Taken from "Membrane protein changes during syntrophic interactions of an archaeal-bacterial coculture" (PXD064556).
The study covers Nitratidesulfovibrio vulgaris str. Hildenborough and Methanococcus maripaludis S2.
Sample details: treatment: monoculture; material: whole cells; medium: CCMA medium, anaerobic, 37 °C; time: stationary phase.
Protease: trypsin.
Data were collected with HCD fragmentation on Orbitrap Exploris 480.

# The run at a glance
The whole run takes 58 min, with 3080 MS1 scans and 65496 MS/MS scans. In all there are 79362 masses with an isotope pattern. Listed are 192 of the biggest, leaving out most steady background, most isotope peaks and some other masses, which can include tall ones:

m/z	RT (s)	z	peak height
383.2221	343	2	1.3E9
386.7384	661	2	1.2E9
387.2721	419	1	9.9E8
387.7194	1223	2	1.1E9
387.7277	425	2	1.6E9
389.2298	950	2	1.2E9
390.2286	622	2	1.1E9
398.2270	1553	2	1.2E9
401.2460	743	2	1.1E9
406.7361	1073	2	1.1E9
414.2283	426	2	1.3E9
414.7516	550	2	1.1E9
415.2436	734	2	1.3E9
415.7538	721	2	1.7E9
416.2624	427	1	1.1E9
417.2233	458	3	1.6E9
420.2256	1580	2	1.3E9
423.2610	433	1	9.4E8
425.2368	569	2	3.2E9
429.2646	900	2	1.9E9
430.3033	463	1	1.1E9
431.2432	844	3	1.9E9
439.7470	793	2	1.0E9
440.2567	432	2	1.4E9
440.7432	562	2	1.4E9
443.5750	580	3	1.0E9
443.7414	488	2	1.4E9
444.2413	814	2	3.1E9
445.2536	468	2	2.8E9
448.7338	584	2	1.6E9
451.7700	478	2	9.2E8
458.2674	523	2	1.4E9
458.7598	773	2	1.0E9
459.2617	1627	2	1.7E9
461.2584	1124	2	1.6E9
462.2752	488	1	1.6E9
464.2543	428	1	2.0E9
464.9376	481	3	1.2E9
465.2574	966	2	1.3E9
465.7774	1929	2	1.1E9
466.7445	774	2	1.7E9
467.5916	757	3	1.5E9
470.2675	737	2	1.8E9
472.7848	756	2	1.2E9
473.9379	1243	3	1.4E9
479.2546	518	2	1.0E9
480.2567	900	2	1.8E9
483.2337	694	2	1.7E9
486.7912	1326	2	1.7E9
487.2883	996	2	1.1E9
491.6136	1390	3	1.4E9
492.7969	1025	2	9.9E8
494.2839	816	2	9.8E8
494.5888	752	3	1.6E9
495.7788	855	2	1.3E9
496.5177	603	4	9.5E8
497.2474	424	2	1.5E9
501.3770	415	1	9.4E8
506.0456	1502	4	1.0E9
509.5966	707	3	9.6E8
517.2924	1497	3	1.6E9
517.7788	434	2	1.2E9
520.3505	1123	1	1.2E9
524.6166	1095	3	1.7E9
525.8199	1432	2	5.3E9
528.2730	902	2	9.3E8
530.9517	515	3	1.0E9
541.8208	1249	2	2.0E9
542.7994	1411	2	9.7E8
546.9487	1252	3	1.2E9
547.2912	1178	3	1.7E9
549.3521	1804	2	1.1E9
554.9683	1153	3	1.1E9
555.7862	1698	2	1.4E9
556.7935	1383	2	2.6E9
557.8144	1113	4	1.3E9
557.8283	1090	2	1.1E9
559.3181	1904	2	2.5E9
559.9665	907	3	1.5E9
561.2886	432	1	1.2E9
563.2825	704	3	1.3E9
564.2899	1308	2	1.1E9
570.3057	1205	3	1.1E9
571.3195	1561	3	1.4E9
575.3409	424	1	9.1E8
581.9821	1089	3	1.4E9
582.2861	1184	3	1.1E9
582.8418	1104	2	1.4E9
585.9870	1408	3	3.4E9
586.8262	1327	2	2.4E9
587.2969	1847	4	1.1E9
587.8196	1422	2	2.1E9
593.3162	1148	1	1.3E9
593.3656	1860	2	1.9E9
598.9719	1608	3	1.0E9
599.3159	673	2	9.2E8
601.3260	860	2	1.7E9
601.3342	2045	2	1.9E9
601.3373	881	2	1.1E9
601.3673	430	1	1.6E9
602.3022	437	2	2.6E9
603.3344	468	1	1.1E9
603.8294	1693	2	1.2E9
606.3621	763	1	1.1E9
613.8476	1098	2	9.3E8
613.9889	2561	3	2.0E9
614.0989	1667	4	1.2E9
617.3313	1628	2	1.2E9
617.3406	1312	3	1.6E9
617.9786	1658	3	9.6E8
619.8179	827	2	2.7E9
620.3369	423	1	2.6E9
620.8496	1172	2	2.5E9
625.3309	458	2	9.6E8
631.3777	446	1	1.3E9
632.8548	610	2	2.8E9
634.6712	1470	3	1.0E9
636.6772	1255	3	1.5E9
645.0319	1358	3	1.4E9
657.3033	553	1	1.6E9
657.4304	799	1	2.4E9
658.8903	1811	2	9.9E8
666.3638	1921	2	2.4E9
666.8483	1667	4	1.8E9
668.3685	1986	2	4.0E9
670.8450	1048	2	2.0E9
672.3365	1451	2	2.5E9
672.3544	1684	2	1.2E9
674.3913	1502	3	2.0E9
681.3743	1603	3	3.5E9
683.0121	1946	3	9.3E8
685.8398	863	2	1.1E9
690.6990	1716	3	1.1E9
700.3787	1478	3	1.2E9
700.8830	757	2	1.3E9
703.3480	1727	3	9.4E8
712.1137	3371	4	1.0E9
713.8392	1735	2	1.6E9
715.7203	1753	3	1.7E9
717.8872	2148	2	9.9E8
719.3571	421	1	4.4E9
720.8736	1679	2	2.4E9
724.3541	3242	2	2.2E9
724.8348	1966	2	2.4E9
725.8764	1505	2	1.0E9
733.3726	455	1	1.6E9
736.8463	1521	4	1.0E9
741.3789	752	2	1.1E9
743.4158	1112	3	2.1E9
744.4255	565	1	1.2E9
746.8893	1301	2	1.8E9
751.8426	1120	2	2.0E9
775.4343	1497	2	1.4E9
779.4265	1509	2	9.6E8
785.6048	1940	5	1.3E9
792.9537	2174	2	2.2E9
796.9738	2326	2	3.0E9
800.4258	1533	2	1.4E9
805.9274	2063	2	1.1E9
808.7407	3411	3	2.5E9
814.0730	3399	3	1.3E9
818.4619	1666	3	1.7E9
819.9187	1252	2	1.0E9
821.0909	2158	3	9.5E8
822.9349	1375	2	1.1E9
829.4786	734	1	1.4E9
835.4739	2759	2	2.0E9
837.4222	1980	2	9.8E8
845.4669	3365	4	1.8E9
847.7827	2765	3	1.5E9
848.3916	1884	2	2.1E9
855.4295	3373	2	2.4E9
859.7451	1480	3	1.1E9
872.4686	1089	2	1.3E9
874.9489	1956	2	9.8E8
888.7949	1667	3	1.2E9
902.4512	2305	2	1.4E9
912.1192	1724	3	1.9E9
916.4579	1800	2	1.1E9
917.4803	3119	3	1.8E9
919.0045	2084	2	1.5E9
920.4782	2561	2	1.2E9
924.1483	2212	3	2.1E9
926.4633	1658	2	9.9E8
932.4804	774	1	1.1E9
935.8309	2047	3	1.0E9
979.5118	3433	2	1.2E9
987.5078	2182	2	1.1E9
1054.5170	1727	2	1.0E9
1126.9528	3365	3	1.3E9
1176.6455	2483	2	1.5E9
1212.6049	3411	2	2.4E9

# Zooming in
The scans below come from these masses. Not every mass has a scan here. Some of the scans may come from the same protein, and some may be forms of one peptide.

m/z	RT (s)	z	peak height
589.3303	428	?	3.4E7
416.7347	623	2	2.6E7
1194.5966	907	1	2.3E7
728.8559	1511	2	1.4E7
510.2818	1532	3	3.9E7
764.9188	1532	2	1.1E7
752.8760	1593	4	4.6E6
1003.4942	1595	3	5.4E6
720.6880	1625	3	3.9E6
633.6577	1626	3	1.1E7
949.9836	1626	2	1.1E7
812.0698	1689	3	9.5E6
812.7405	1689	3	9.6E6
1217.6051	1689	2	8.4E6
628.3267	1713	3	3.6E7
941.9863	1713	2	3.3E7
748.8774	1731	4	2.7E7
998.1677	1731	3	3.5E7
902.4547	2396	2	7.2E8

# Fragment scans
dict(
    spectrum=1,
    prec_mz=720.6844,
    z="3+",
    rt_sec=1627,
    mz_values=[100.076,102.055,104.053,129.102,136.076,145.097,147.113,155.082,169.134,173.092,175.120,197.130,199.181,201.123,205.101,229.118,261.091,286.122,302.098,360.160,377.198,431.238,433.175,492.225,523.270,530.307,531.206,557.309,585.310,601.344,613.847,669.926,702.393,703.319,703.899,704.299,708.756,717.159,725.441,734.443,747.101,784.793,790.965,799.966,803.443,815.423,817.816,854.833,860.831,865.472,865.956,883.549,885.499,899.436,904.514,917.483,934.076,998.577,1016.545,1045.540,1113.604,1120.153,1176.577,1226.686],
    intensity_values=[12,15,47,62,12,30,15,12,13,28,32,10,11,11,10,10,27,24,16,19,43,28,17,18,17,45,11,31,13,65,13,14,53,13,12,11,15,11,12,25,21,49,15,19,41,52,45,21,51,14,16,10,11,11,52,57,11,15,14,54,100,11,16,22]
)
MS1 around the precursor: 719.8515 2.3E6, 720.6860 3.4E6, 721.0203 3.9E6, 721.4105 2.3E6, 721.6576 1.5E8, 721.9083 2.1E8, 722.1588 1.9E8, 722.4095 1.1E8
Leading candidate: DGEQTPGVSLMPDQKMDIAK (0.90)
From: 2-isopropylmalate synthase (leuA, Q6LYC8)
Peak assignments: 147.113 y1, 1045.540 y9, 523.270 y9 2+, 1176.577 y10, 815.423 y15 2+, 302.098 b3, 531.206 b5, 129.102 y1-H2O, 201.123 y2-NH3, 102.055 imm E, 104.053 imm M
Probably co-isolated: ATMEVLDKETGKIIKLPVNTTAVNAAR [z=4] - 173.092 b2, 175.120 y1, 431.238 y4, 433.175 b4, 530.307 y5, 601.344 y6, 702.393 y7, 803.443 y8, 917.483 y9, 1016.545 y10, 1113.604 y11, 1226.686 y12

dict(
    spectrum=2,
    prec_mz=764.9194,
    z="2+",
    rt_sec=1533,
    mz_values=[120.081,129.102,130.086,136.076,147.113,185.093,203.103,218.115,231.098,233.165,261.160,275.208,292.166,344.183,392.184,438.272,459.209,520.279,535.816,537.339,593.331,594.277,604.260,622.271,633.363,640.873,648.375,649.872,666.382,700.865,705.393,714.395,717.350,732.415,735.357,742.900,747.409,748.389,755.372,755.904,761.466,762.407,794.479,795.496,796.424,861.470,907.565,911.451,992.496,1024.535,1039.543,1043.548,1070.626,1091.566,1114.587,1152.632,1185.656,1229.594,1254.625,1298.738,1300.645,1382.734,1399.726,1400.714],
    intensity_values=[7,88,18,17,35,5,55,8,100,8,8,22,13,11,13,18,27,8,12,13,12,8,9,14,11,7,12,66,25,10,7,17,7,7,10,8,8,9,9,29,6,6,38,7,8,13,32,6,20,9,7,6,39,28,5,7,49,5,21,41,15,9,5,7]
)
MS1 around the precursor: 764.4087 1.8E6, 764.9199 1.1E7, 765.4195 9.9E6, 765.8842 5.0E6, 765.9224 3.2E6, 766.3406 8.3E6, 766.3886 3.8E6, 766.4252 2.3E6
Leading candidate: TELDYLKEVYKK (0.99)
From: 2-isopropylmalate synthase (leuA, Q6LYC8)
Peak assignments: 147.113 y1, 275.208 y2, 438.272 y3, 537.339 y4, 666.382 y5, 794.479 y6, 907.565 y7, 1070.626 y8, 535.816 y8 2+, 1185.656 y9, 593.331 y9 2+, 1298.738 y10, 649.872 y10 2+, 714.395 y11 2+, 231.098 b2, 344.183 b3, 459.209 b4, 622.271 b5, 735.357 b6, 992.496 b8, 1091.566 b9, 1254.625 b10, 1382.734 b11, 129.102 y1-H2O, 130.086 y1-NH3, 648.375 y5-H2O, 640.873 y10-H2O 2+, 705.393 y11-H2O 2+, 604.260 b5-H2O, 717.350 b6-H2O, 203.103 a2, 594.277 a5, 292.166 int. YK, 392.184 int. LDY, 520.279 int. DYLK, 136.076 imm Y

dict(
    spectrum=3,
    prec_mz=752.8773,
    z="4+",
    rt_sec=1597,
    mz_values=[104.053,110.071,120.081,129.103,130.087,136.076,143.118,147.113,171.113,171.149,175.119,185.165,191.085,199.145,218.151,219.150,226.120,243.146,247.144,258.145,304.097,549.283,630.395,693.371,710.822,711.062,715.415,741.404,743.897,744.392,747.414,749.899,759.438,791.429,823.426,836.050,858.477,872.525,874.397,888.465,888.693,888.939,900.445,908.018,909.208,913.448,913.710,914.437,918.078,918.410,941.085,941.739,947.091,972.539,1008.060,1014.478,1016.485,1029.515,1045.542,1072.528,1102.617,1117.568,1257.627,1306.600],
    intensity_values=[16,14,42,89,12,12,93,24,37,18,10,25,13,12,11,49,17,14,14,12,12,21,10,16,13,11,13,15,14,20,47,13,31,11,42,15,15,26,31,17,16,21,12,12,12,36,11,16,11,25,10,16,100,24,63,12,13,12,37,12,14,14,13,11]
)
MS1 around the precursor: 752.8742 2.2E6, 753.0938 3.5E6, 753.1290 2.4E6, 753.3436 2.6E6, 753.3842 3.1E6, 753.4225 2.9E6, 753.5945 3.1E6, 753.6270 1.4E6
Leading candidate: VFDTTLRDGEQTPGVSLM[Oxidation]PDQKMDIAK (0.60)
From: 2-isopropylmalate synthase (leuA, Q6LYC8), if the peptide is right
Peak assignments: 147.113 y1, 218.151 y2, 1045.542 y9, 823.426 y15 2+, 549.283 y15 3+, 247.144 b2, 129.103 y1-H2O, 130.087 y1-NH3, 900.445 b17-NH3 2+, 219.150 a2, 104.053 imm M, 120.081 imm F

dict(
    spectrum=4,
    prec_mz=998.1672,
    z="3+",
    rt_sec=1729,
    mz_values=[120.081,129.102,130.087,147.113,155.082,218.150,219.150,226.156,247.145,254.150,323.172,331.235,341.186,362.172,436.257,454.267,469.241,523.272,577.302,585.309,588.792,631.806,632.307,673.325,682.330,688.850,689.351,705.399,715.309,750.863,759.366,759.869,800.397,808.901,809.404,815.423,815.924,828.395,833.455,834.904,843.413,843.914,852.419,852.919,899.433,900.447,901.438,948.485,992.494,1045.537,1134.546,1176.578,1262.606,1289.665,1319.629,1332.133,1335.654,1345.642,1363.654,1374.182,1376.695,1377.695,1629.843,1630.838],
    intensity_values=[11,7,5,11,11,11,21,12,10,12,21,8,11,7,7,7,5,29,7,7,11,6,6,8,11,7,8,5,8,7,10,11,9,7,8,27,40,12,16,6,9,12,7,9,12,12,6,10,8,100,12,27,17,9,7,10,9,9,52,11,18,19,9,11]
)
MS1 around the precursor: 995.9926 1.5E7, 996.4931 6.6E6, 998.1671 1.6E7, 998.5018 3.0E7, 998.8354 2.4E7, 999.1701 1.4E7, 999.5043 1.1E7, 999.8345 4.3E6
Against scan 1, the neutral mass is about 832.45 Da heavier. Shared peaks include scan 1's y1, y9, y9 2+, y10 and y15 2+. Moved by the same mass: that scan's b3 to 1134.546 (b10 here), b5 to 1363.654 (b12 here).
Leading candidate: VFDTTLRDGEQTPGVSLMPDQKMDIAK (0.99)
From: 2-isopropylmalate synthase (leuA, Q6LYC8)
Peak assignments: 147.113 y1, 218.150 y2, 331.235 y3, 577.302 y5, 705.399 y6, 1045.537 y9, 523.272 y9 2+, 1176.578 y10, 588.792 y10 2+, 1289.665 y11, 1376.695 y12, 688.850 y12 2+, 1629.843 y15, 815.423 y15 2+, 247.145 b2, 362.172 b3, 833.455 b7, 948.485 b8, 1134.546 b10, 1262.606 b11, 631.806 b11 2+, 1363.654 b12, 682.330 b12 2+, 759.366 b14 2+, 808.901 b15 2+, 852.419 b16 2+, 129.102 y1-H2O, 130.087 y1-NH3, 1345.642 b12-H2O, 673.325 b12-H2O 2+, 843.413 b16-H2O 2+, 900.447 b17-NH3 2+, 219.150 a2, 1335.654 a12, 992.494 precursor-NH3 3+, 155.082 int. PG, 254.150 int. PGV, 341.186 int. PGVS, 454.267 int. PGVSL, 469.241 int. PDQK, 585.309 int. PGVSLM, 715.309 int. PDQKMD, 120.081 imm F, 632.307 b11 2+ isotope, 689.351 y12 2+ isotope, 759.869 b14 2+ isotope, 809.404 b15 2+ isotope, 815.924 y15 2+ isotope, 843.914 b16-H2O 2+ isotope, 852.919 b16 2+ isotope, 1377.695 y12 isotope, 1630.838 y15 isotope

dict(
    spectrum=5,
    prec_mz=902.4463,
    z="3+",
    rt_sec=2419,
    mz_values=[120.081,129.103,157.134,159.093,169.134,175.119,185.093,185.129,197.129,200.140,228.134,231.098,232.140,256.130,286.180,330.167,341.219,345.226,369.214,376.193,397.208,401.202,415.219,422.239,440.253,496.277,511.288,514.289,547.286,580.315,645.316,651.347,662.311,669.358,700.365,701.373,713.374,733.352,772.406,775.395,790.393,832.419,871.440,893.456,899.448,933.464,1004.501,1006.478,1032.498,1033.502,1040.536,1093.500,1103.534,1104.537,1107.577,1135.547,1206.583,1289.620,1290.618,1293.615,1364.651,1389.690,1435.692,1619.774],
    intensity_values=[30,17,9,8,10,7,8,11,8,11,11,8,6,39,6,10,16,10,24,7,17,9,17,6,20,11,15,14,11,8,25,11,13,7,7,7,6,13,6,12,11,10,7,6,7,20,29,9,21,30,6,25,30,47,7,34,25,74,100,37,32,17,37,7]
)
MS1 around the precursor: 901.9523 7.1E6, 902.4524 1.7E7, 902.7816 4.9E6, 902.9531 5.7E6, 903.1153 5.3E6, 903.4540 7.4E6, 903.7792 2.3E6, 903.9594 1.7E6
Leading candidate: NLSEIGVDAIEAGFPVSSEGEQESIK (0.90)
From: 2-isopropylmalate synthase (leuA, Q6LYC8)
Peak assignments: 790.393 y7, 1006.478 y9, 1093.500 y10, 1289.620 y12, 645.316 y12 2+, 228.134 b2, 899.448 b9, 129.103 y1-H2O, 200.140 a2, 120.081 imm F, 1290.618 y12 isotope
Probably co-isolated: SPAIAASAMATVDELSGGR [z=2] - 175.119 y1, 185.093 b2, 232.140 y2, 256.130 b3, 369.214 b4, 376.193 y4, 440.253 b5, 511.288 b6, 669.358 b8, 733.352 y7, 832.419 y8, 871.440 b10, 933.464 y9, 1004.501 y10, 1135.547 y11, 1206.583 y12, 1293.615 y13, 1364.651 y14, 1435.692 y15

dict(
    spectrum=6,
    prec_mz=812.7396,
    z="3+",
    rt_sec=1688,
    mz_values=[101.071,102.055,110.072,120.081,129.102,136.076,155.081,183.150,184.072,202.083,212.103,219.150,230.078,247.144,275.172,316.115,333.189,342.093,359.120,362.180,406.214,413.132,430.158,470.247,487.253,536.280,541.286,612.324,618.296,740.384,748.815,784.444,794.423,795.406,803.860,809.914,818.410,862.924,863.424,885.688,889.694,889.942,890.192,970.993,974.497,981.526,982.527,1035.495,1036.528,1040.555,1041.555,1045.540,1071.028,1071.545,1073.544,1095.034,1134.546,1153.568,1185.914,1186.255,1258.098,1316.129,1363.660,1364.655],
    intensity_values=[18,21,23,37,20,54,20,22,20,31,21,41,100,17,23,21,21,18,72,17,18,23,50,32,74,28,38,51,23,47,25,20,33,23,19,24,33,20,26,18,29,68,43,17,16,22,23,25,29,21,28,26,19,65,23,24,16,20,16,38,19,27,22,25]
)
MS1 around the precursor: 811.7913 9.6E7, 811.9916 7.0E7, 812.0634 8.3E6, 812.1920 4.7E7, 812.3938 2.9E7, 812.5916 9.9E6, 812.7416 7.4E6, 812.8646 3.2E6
Leading candidate: VFDTTLRDGEQTPGVSLMPDQK picked at isotope +2 (0.85)
From: 2-isopropylmalate synthase (leuA, Q6LYC8)
Peak assignments: 275.172 y2, 487.253 y4, 618.296 y5, 818.410 y7, 974.497 y9, 1071.545 y10, 536.280 y10 2+, 247.144 b2, 1134.546 b10, 1363.660 b12, 129.102 y1-H2O, 219.150 a2, 430.158 int. DGEQ, 101.071 imm Q, 102.055 imm E, 120.081 imm F, 1364.655 b12 isotope

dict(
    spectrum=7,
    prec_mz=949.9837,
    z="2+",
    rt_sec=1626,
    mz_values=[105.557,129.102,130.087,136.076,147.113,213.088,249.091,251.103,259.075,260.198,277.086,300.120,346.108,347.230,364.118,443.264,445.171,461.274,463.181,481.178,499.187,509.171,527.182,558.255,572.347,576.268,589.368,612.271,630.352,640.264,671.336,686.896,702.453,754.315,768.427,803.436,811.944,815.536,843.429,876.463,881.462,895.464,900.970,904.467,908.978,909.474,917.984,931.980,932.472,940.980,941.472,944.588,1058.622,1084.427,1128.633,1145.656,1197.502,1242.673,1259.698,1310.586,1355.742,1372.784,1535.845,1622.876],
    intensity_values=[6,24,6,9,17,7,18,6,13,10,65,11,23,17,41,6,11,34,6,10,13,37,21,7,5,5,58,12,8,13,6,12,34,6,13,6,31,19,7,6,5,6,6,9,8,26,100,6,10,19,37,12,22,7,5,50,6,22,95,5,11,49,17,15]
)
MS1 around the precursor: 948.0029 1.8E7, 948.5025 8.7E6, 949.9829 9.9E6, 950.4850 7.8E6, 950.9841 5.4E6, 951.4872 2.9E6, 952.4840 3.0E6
Leading candidate: M[Oxidation]ESYLNSNEIIKNSLK (0.99)
From: 2-isopropylmalate synthase (leuA, Q6LYC8)
Peak assignments: 147.113 y1, 260.198 y2, 347.230 y3, 461.274 y4, 589.368 y5, 702.453 y6, 815.536 y7, 944.588 y8, 1058.622 y9, 1145.656 y10, 1259.698 y11, 630.352 y11 2+, 1372.784 y12, 686.896 y12 2+, 1535.845 y13, 768.427 y13 2+, 1622.876 y14, 811.944 y14 2+, 876.463 y15 2+, 277.086 b2, 364.118 b3, 527.182 b4, 640.264 b5, 754.315 b6, 1084.427 b9, 1197.502 b10, 1310.586 b11, 129.102 y1-H2O, 130.087 y1-NH3, 443.264 y4-H2O, 572.347 y5-NH3, 1128.633 y10-NH3, 1242.673 y11-NH3, 803.436 y14-NH3 2+, 213.088 b2-CH4SO, 259.075 b2-H2O, 300.120 b3-CH4SO, 346.108 b3-H2O, 463.181 b4-CH4SO, 509.171 b4-H2O, 576.268 b5-CH4SO, 249.091 a2, 499.187 a4, 612.271 a5, 917.984 precursor-CH4SO 2+, 940.980 precursor-H2O 2+, 941.472 precursor-NH3 2+, 251.103 int. SY, 445.171 int. NSNE, 136.076 imm Y

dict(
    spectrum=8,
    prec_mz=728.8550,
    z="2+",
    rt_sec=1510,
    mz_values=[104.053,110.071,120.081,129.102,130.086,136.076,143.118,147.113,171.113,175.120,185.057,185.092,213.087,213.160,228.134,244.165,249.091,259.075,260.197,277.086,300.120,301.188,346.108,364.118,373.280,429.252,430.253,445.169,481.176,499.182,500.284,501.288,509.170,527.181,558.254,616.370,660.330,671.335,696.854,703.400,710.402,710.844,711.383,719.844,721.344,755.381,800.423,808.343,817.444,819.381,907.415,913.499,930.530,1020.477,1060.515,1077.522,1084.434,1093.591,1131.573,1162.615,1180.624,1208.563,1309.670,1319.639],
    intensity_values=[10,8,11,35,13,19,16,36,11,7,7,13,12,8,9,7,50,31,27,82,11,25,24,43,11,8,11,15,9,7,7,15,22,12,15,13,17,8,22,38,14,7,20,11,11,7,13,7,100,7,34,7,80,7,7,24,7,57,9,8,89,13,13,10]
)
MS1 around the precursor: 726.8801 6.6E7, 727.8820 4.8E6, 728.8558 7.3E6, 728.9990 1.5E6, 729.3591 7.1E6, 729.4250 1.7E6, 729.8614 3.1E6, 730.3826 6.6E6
Compared with scan 7, this peptide measures about 442.26 Da lighter. The peaks in common include that scan's b2, b3, b4, b9, y1 and y2. Shifted by that mass: scan 7's y7 to 373.280 (y3 here), y9 to 616.370 (y5 here), y10 to 703.400 (y6 here), y11 to 817.444 (y7 here), y12 to 930.530 (y8 here).
Leading candidate: M[Oxidation]ESYLNSNEIIK (0.99)
From: 2-isopropylmalate synthase (leuA, Q6LYC8)
Peak assignments: 147.113 y1, 260.197 y2, 373.280 y3, 616.370 y5, 703.400 y6, 817.444 y7, 930.530 y8, 1093.591 y9, 1180.624 y10, 1309.670 y11, 277.086 b2, 364.118 b3, 527.181 b4, 1084.434 b9, 129.102 y1-H2O, 130.086 y1-NH3, 800.423 y7-NH3, 913.499 y8-NH3, 1162.615 y10-H2O, 213.087 b2-CH4SO, 259.075 b2-H2O, 300.120 b3-CH4SO, 346.108 b3-H2O, 509.170 b4-H2O, 249.091 a2, 696.854 precursor-CH4SO 2+, 719.844 precursor-H2O 2+, 228.134 int. LN, 445.169 int. NSNE, 104.053 imm M, 136.076 imm Y

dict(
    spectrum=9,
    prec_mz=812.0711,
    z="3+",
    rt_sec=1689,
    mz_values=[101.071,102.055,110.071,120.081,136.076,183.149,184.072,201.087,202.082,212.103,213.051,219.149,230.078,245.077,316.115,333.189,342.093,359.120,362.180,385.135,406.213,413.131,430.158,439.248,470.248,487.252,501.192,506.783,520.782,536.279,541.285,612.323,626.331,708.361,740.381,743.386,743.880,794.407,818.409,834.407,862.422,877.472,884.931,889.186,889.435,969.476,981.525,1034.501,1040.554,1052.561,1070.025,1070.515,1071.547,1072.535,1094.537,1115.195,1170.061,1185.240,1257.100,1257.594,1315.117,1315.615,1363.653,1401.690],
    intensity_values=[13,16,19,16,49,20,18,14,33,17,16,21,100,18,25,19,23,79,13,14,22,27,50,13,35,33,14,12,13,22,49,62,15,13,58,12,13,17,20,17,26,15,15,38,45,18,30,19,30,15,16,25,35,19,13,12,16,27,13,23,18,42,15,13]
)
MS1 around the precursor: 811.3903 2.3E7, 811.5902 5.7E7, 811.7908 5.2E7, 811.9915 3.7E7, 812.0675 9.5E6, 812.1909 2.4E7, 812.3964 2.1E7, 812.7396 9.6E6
Against scan 4, the neutral mass is about 558.29 Da lighter. Recurring here: that scan's b12. Moved by the same mass, divided by the ion's charge: scan 4's y9 to 487.252 (y4 here), y12 to 818.409 (y7 here), y15 to 1071.547 (y10 here), y15 2+ to 536.279 (y10 2+ here).
Leading candidate: VFDTTLRDGEQTPGVSLMPDQK (0.60)
From: 2-isopropylmalate synthase (leuA, Q6LYC8), if the peptide is right
Peak assignments: 487.252 y4, 818.409 y7, 1071.547 y10, 536.279 y10 2+, 1094.537 y20 2+, 1363.653 b12, 219.149 a2, 101.071 imm Q, 102.055 imm E, 120.081 imm F
Probably co-isolated: NDEAAPLELRGPNYPNYAMNVGHQGEYAGIAQAAHSAR [z=5] - 230.078 b2, 333.189 y3, 359.120 b3, 430.158 b4, 470.248 y4, 501.192 b5, 541.285 y5, 612.323 y6, 740.381 y7, 981.525 y10, 1052.561 y11, 1401.690 y14

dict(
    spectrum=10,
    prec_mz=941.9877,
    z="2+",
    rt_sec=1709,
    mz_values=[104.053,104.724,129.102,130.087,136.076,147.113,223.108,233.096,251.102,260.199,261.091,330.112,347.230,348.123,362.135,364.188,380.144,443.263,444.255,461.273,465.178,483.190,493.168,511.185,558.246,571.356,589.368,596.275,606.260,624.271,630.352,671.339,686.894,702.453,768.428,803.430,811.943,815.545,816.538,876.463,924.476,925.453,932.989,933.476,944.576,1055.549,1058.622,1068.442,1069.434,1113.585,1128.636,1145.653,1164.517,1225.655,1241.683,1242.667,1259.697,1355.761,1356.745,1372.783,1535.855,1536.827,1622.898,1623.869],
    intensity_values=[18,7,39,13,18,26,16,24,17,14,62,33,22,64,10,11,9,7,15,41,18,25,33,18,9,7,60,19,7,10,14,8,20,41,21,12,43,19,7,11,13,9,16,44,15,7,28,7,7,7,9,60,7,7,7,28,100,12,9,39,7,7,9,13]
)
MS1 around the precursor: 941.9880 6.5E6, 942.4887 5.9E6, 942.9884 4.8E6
Compared with scan 7, this peptide measures about 15.99 Da lighter. Shared peaks include scan 7's y11, y11 2+, y12, y12 2+, y13, y13 2+, y14 2+ and y15 2+. Moved by the same mass: scan 7's b2 to 261.091, b3 to 348.123, b4 to 511.185, b5 to 624.271, b9 to 1068.442.
Leading candidate: MESYLNSNEIIKNSLK (0.99)
From: 2-isopropylmalate synthase (leuA, Q6LYC8)
Peak assignments: 147.113 y1, 260.199 y2, 347.230 y3, 461.273 y4, 589.368 y5, 702.453 y6, 944.576 y8, 1058.622 y9, 1145.653 y10, 1259.697 y11, 630.352 y11 2+, 1372.783 y12, 686.894 y12 2+, 1535.855 y13, 768.428 y13 2+, 811.943 y14 2+, 876.463 y15 2+, 261.091 b2, 348.123 b3, 511.185 b4, 624.271 b5, 1068.442 b9, 129.102 y1-H2O, 130.087 y1-NH3, 443.263 y4-H2O, 571.356 y5-H2O, 1128.636 y10-NH3, 1241.683 y11-H2O, 1242.667 y11-NH3, 1355.761 y12-NH3, 803.430 y14-NH3 2+, 330.112 b3-H2O, 606.260 b5-H2O, 233.096 a2, 483.190 a4, 596.275 a5, 933.476 precursor-NH3 2+, 223.108 int. SY-CO, 251.102 int. SY, 362.135 int. ESY-H2O, 364.188 int. SYL, 380.144 int. ESY, 104.053 imm M, 136.076 imm Y

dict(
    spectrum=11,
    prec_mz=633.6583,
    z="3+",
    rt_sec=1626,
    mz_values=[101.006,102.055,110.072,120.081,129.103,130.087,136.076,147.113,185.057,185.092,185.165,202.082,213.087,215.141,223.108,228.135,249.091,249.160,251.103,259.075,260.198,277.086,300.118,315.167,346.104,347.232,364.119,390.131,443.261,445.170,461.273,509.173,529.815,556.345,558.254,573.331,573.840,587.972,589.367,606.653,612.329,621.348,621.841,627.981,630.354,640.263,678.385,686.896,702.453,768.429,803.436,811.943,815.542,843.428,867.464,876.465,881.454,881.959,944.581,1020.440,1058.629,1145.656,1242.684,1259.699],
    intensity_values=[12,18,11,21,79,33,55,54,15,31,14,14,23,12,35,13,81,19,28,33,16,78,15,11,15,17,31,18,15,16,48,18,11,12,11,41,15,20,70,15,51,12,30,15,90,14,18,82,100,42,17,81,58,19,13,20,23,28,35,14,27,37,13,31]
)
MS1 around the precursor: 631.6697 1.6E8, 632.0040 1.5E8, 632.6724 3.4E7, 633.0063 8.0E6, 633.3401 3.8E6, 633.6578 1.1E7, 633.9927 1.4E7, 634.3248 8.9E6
The same neutral mass as scan 7, at another charge and at about the same time. Recurring here: scan 7's y9, y10, y11, y11 2+, y12 2+, y13 2+, y14 2+ and y15 2+.
Leading candidate: M[Oxidation]ESYLNSNEIIKNSLK (0.99)
From: 2-isopropylmalate synthase (leuA, Q6LYC8)
Peak assignments: 147.113 y1, 260.198 y2, 347.232 y3, 461.273 y4, 589.367 y5, 702.453 y6, 815.542 y7, 944.581 y8, 1058.629 y9, 529.815 y9 2+, 1145.656 y10, 573.331 y10 2+, 1259.699 y11, 630.354 y11 2+, 686.896 y12 2+, 768.429 y13 2+, 811.943 y14 2+, 876.465 y15 2+, 277.086 b2, 364.119 b3, 640.263 b5, 129.103 y1-H2O, 130.087 y1-NH3, 443.261 y4-H2O, 621.348 y11-H2O 2+, 621.841 y11-NH3 2+, 678.385 y12-NH3 2+, 803.436 y14-NH3 2+, 867.464 y15-H2O 2+, 213.087 b2-CH4SO, 259.075 b2-H2O, 300.118 b3-CH4SO, 346.104 b3-H2O, 509.173 b4-H2O, 249.091 a2, 612.329 precursor-CH4SO 3+, 627.981 precursor-NH3 3+, 202.082 int. NS, 223.108 int. SY-CO, 228.135 int. LN, 251.103 int. SY, 315.167 int. LNS, 445.170 int. NSNE, 102.055 imm E, 136.076 imm Y

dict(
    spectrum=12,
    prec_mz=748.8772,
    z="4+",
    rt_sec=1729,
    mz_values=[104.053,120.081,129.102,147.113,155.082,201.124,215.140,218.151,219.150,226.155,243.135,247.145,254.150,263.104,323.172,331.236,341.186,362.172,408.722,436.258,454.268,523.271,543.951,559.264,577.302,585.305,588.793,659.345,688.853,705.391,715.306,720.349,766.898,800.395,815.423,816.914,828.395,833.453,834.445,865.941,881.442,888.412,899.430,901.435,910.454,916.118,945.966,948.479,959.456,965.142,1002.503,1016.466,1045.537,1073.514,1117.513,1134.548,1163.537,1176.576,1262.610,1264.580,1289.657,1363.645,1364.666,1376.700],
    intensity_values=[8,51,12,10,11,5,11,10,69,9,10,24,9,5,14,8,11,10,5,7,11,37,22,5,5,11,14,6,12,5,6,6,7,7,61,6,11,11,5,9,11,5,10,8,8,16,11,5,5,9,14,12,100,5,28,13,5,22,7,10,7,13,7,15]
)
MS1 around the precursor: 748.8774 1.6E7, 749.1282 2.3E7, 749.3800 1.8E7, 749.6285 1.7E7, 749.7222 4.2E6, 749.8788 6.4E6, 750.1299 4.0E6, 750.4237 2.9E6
The same neutral mass as scan 4, in a different charge state and at about the same time. Shared peaks include scan 4's y9, y9 2+, y10, y10 2+, y11, y12, y12 2+ and y15 2+.
Leading candidate: VFDTTLRDGEQTPGVSLMPDQKMDIAK (0.99)
From: 2-isopropylmalate synthase (leuA, Q6LYC8)
Peak assignments: 147.113 y1, 218.151 y2, 331.236 y3, 577.302 y5, 705.391 y6, 1045.537 y9, 523.271 y9 2+, 1176.576 y10, 588.793 y10 2+, 1289.657 y11, 1376.700 y12, 688.853 y12 2+, 766.898 y14 2+, 815.423 y15 2+, 543.951 y15 3+, 865.941 y16 2+, 916.118 y25 3+, 965.142 y26 3+, 247.145 b2, 362.172 b3, 833.453 b7, 948.479 b8, 1134.548 b10, 1262.610 b11, 1363.645 b12, 129.102 y1-H2O, 201.124 y2-NH3, 1364.666 y25-H2O 2+, 659.345 b6-H2O, 408.722 b7-NH3 2+, 1117.513 b10-NH3, 559.264 b10-NH3 2+, 800.395 b15-NH3 2+, 219.150 a2, 155.082 int. PG, 215.140 int. TL, 254.150 int. PGV, 263.104 int. FD, 454.268 int. PGVSL, 585.305 int. PGVSLM, 715.306 int. PDQKMD, 104.053 imm M, 120.081 imm F

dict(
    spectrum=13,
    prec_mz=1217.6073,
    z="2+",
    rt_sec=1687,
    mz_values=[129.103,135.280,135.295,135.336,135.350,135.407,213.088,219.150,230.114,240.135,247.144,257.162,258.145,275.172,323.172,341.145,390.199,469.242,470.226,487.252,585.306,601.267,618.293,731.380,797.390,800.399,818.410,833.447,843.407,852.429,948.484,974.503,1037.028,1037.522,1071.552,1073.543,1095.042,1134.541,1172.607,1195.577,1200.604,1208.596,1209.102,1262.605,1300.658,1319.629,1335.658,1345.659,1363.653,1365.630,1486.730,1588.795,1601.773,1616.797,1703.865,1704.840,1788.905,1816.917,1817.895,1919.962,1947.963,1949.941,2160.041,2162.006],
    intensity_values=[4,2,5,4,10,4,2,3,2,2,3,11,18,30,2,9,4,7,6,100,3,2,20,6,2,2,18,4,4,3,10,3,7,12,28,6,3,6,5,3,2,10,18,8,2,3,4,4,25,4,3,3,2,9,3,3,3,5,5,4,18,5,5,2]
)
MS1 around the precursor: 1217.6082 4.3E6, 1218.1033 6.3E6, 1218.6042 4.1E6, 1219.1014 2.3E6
Against scan 12, this peptide measures about 558.28 Da lighter. Recurring here: that scan's b2, b7, b8, b10, b11 and b12. Shifted by that mass: scan 12's y9 to 487.252 (y4 here), y10 to 618.293 (y5 here), y11 to 731.380 (y6 here), y12 to 818.410 (y7 here).
Leading candidate: VFDTTLRDGEQTPGVSLMPDQK (0.99)
From: 2-isopropylmalate synthase (leuA, Q6LYC8)
Peak assignments: 275.172 y2, 390.199 y3, 487.252 y4, 618.293 y5, 731.380 y6, 818.410 y7, 974.503 y9, 1071.552 y10, 1172.607 y11, 1300.658 y12, 1486.730 y14, 1601.773 y15, 1037.028 y19 2+, 247.144 b2, 833.447 b7, 948.484 b8, 1134.541 b10, 1262.605 b11, 1363.653 b12, 1616.797 b15, 852.429 b16 2+, 1816.917 b17, 1947.963 b18, 2160.041 b20, 129.103 y1-H2O, 257.162 y2-H2O, 258.145 y2-NH3, 469.242 y4-H2O, 470.226 y4-NH3, 601.267 y5-NH3, 800.399 y7-H2O, 1345.659 b12-H2O, 843.407 b16-H2O 2+, 219.150 a2, 1335.658 a12, 1588.795 a15, 1919.962 a18, 1208.596 precursor-H2O 2+, 1209.102 precursor-NH3 2+, 213.088 int. PD, 230.114 int. QT, 341.145 int. PDQ, 585.306 int. PGVSLM, 1037.522 y19 2+ isotope

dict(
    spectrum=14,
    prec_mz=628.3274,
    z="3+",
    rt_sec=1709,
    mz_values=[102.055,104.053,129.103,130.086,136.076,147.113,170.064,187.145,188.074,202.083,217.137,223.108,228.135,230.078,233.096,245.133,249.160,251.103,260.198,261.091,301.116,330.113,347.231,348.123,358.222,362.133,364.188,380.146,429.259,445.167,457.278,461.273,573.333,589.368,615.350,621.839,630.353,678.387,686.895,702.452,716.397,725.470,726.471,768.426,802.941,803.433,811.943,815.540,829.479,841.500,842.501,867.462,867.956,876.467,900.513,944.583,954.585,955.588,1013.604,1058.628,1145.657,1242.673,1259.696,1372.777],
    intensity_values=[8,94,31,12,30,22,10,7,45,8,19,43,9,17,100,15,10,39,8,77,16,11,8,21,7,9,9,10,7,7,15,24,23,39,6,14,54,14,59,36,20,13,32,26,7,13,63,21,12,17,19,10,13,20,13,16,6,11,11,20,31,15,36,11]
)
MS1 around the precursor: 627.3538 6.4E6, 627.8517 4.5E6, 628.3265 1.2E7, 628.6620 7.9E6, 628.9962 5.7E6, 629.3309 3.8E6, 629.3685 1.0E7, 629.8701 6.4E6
The same neutral mass as scan 10, in a different charge state and at about the same time. Shared peaks include that scan's y10, y11, y11 2+, y12, y12 2+, y13 2+, y14 2+ and y15 2+.
Leading candidate: MESYLNSNEIIKNSLK (0.99)
From: 2-isopropylmalate synthase (leuA, Q6LYC8)
Peak assignments: 147.113 y1, 260.198 y2, 347.231 y3, 461.273 y4, 589.368 y5, 702.452 y6, 815.540 y7, 944.583 y8, 1058.628 y9, 1145.657 y10, 573.333 y10 2+, 1259.696 y11, 630.353 y11 2+, 1372.777 y12, 686.895 y12 2+, 768.426 y13 2+, 811.943 y14 2+, 876.467 y15 2+, 261.091 b2, 348.123 b3, 129.103 y1-H2O, 130.086 y1-NH3, 1242.673 y11-NH3, 621.839 y11-NH3 2+, 678.387 y12-NH3 2+, 802.941 y14-H2O 2+, 803.433 y14-NH3 2+, 867.462 y15-H2O 2+, 867.956 y15-NH3 2+, 330.113 b3-H2O, 233.096 a2, 202.083 int. NS, 223.108 int. SY-CO, 228.135 int. LN, 251.103 int. SY, 362.133 int. ESY-H2O, 364.188 int. SYL, 380.146 int. ESY, 445.167 int. NSNE, 102.055 imm E, 104.053 imm M, 136.076 imm Y

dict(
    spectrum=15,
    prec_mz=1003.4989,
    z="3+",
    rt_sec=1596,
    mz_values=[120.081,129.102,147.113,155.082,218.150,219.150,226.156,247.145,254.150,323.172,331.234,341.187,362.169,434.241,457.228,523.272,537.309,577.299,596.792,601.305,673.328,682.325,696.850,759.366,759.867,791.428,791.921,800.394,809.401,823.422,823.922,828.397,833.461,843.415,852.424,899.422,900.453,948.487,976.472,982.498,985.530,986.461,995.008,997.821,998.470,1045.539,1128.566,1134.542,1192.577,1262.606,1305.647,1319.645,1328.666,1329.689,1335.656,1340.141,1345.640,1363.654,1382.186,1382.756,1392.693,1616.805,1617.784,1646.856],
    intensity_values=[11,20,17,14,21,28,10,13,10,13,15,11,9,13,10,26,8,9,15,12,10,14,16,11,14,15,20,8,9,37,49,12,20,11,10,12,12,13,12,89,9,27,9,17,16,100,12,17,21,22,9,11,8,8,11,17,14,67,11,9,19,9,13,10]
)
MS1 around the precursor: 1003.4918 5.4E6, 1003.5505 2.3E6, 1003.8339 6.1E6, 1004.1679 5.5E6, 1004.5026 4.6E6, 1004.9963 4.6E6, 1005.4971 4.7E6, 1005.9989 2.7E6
Relative to scan 4, the neutral mass is about 16.00 Da heavier. Shared peaks include that scan's b14 2+, b16 2+, y1, y2, y3, y5, y9 and y9 2+. Moved by the same mass, divided by the ion's charge: that scan's y10 to 1192.577, y10 2+ to 596.792, y11 to 1305.647, y12 to 1392.693, y12 2+ to 696.850.
Leading candidate: VFDTTLRDGEQTPGVSLM[Oxidation]PDQKMDIAK (0.99)
From: 2-isopropylmalate synthase (leuA, Q6LYC8)
Peak assignments: 147.113 y1, 218.150 y2, 331.234 y3, 577.299 y5, 1045.539 y9, 523.272 y9 2+, 1192.577 y10, 596.792 y10 2+, 1305.647 y11, 1392.693 y12, 696.850 y12 2+, 823.422 y15 2+, 247.145 b2, 362.169 b3, 833.461 b7, 948.487 b8, 1134.542 b10, 1262.606 b11, 1363.654 b12, 682.325 b12 2+, 759.366 b14 2+, 1616.805 b15, 852.424 b16 2+, 129.102 y1-H2O, 1345.640 b12-H2O, 673.328 b12-H2O 2+, 800.394 b15-NH3 2+, 843.415 b16-H2O 2+, 900.453 b17-NH3 2+, 219.150 a2, 1335.656 a12, 997.821 precursor-NH3 3+, 155.082 int. PG, 254.150 int. PGV, 601.305 int. PGVSLM[Oxidation], 120.081 imm F, 759.867 b14 2+ isotope, 823.922 y15 2+ isotope

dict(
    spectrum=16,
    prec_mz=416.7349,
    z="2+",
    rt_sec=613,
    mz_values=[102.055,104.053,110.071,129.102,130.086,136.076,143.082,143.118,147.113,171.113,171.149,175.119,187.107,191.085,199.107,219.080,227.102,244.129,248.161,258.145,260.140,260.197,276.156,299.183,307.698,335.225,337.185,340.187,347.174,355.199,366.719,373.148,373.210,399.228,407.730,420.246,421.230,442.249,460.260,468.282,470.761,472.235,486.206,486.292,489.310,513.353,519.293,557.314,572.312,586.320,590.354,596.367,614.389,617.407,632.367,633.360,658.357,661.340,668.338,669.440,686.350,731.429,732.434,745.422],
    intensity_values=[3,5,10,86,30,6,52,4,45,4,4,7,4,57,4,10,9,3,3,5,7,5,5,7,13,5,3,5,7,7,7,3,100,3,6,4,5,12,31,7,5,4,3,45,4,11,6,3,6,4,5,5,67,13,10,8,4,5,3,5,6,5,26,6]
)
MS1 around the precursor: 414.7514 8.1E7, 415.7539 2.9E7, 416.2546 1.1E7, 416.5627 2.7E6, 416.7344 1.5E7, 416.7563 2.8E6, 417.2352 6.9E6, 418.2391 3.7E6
Leading candidate: SMKLPEK (0.99)
From: 2-isopropylmalate synthase (leuA, Q6LYC8)
Peak assignments: 147.113 y1, 276.156 y2, 373.210 y3, 486.292 y4, 614.389 y5, 307.698 y5 2+, 745.422 y6, 219.080 b2, 347.174 b3, 460.260 b4, 557.314 b5, 686.350 b6, 129.102 y1-H2O, 130.086 y1-NH3, 258.145 y2-H2O, 355.199 y3-H2O, 468.282 y4-H2O, 299.183 y5-NH3 2+, 442.249 b4-H2O, 668.338 b6-H2O, 191.085 a2, 658.357 a6, 407.730 precursor-H2O 2+, 199.107 int. PE-CO, 227.102 int. PE, 340.187 int. LPE, 102.055 imm E, 104.053 imm M

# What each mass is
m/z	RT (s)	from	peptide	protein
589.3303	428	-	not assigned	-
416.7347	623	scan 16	SMKLPEK	leuA
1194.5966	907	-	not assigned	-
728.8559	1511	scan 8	M[Oxidation]ESYLNSNEIIK	leuA
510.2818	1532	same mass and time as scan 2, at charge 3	TELDYLKEVYKK	leuA
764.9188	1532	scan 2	TELDYLKEVYKK	leuA
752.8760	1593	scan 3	VFDTTLRDGEQTPGVSLM[Oxidation]PDQKMDIAK (uncertain)	leuA, if the peptide is right
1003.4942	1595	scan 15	VFDTTLRDGEQTPGVSLM[Oxidation]PDQKMDIAK	leuA
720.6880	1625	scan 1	DGEQTPGVSLMPDQKMDIAK	leuA
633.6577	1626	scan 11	M[Oxidation]ESYLNSNEIIKNSLK	leuA
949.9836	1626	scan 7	M[Oxidation]ESYLNSNEIIKNSLK	leuA
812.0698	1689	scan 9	VFDTTLRDGEQTPGVSLMPDQK (uncertain)	leuA, if the peptide is right
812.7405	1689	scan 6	VFDTTLRDGEQTPGVSLMPDQK picked at isotope +2	leuA
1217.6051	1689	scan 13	VFDTTLRDGEQTPGVSLMPDQK	leuA
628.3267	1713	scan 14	MESYLNSNEIIKNSLK	leuA
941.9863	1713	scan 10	MESYLNSNEIIKNSLK	leuA
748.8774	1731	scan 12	VFDTTLRDGEQTPGVSLMPDQKMDIAK	leuA
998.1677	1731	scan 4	VFDTTLRDGEQTPGVSLMPDQKMDIAK	leuA
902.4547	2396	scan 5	NLSEIGVDAIEAGFPVSSEGEQESIK	leuA

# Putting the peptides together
- Scans 1, 2, 4, 5, 6, 7, 8, 10, 11, 12, 13, 14, 15 and 16: 8 peptides of 2-isopropylmalate synthase (leuA, Q6LYC8). These scans cover residues 1-23, 26-78 and 161-172 of its 514 residues. Scans 3 and 9 may belong here too.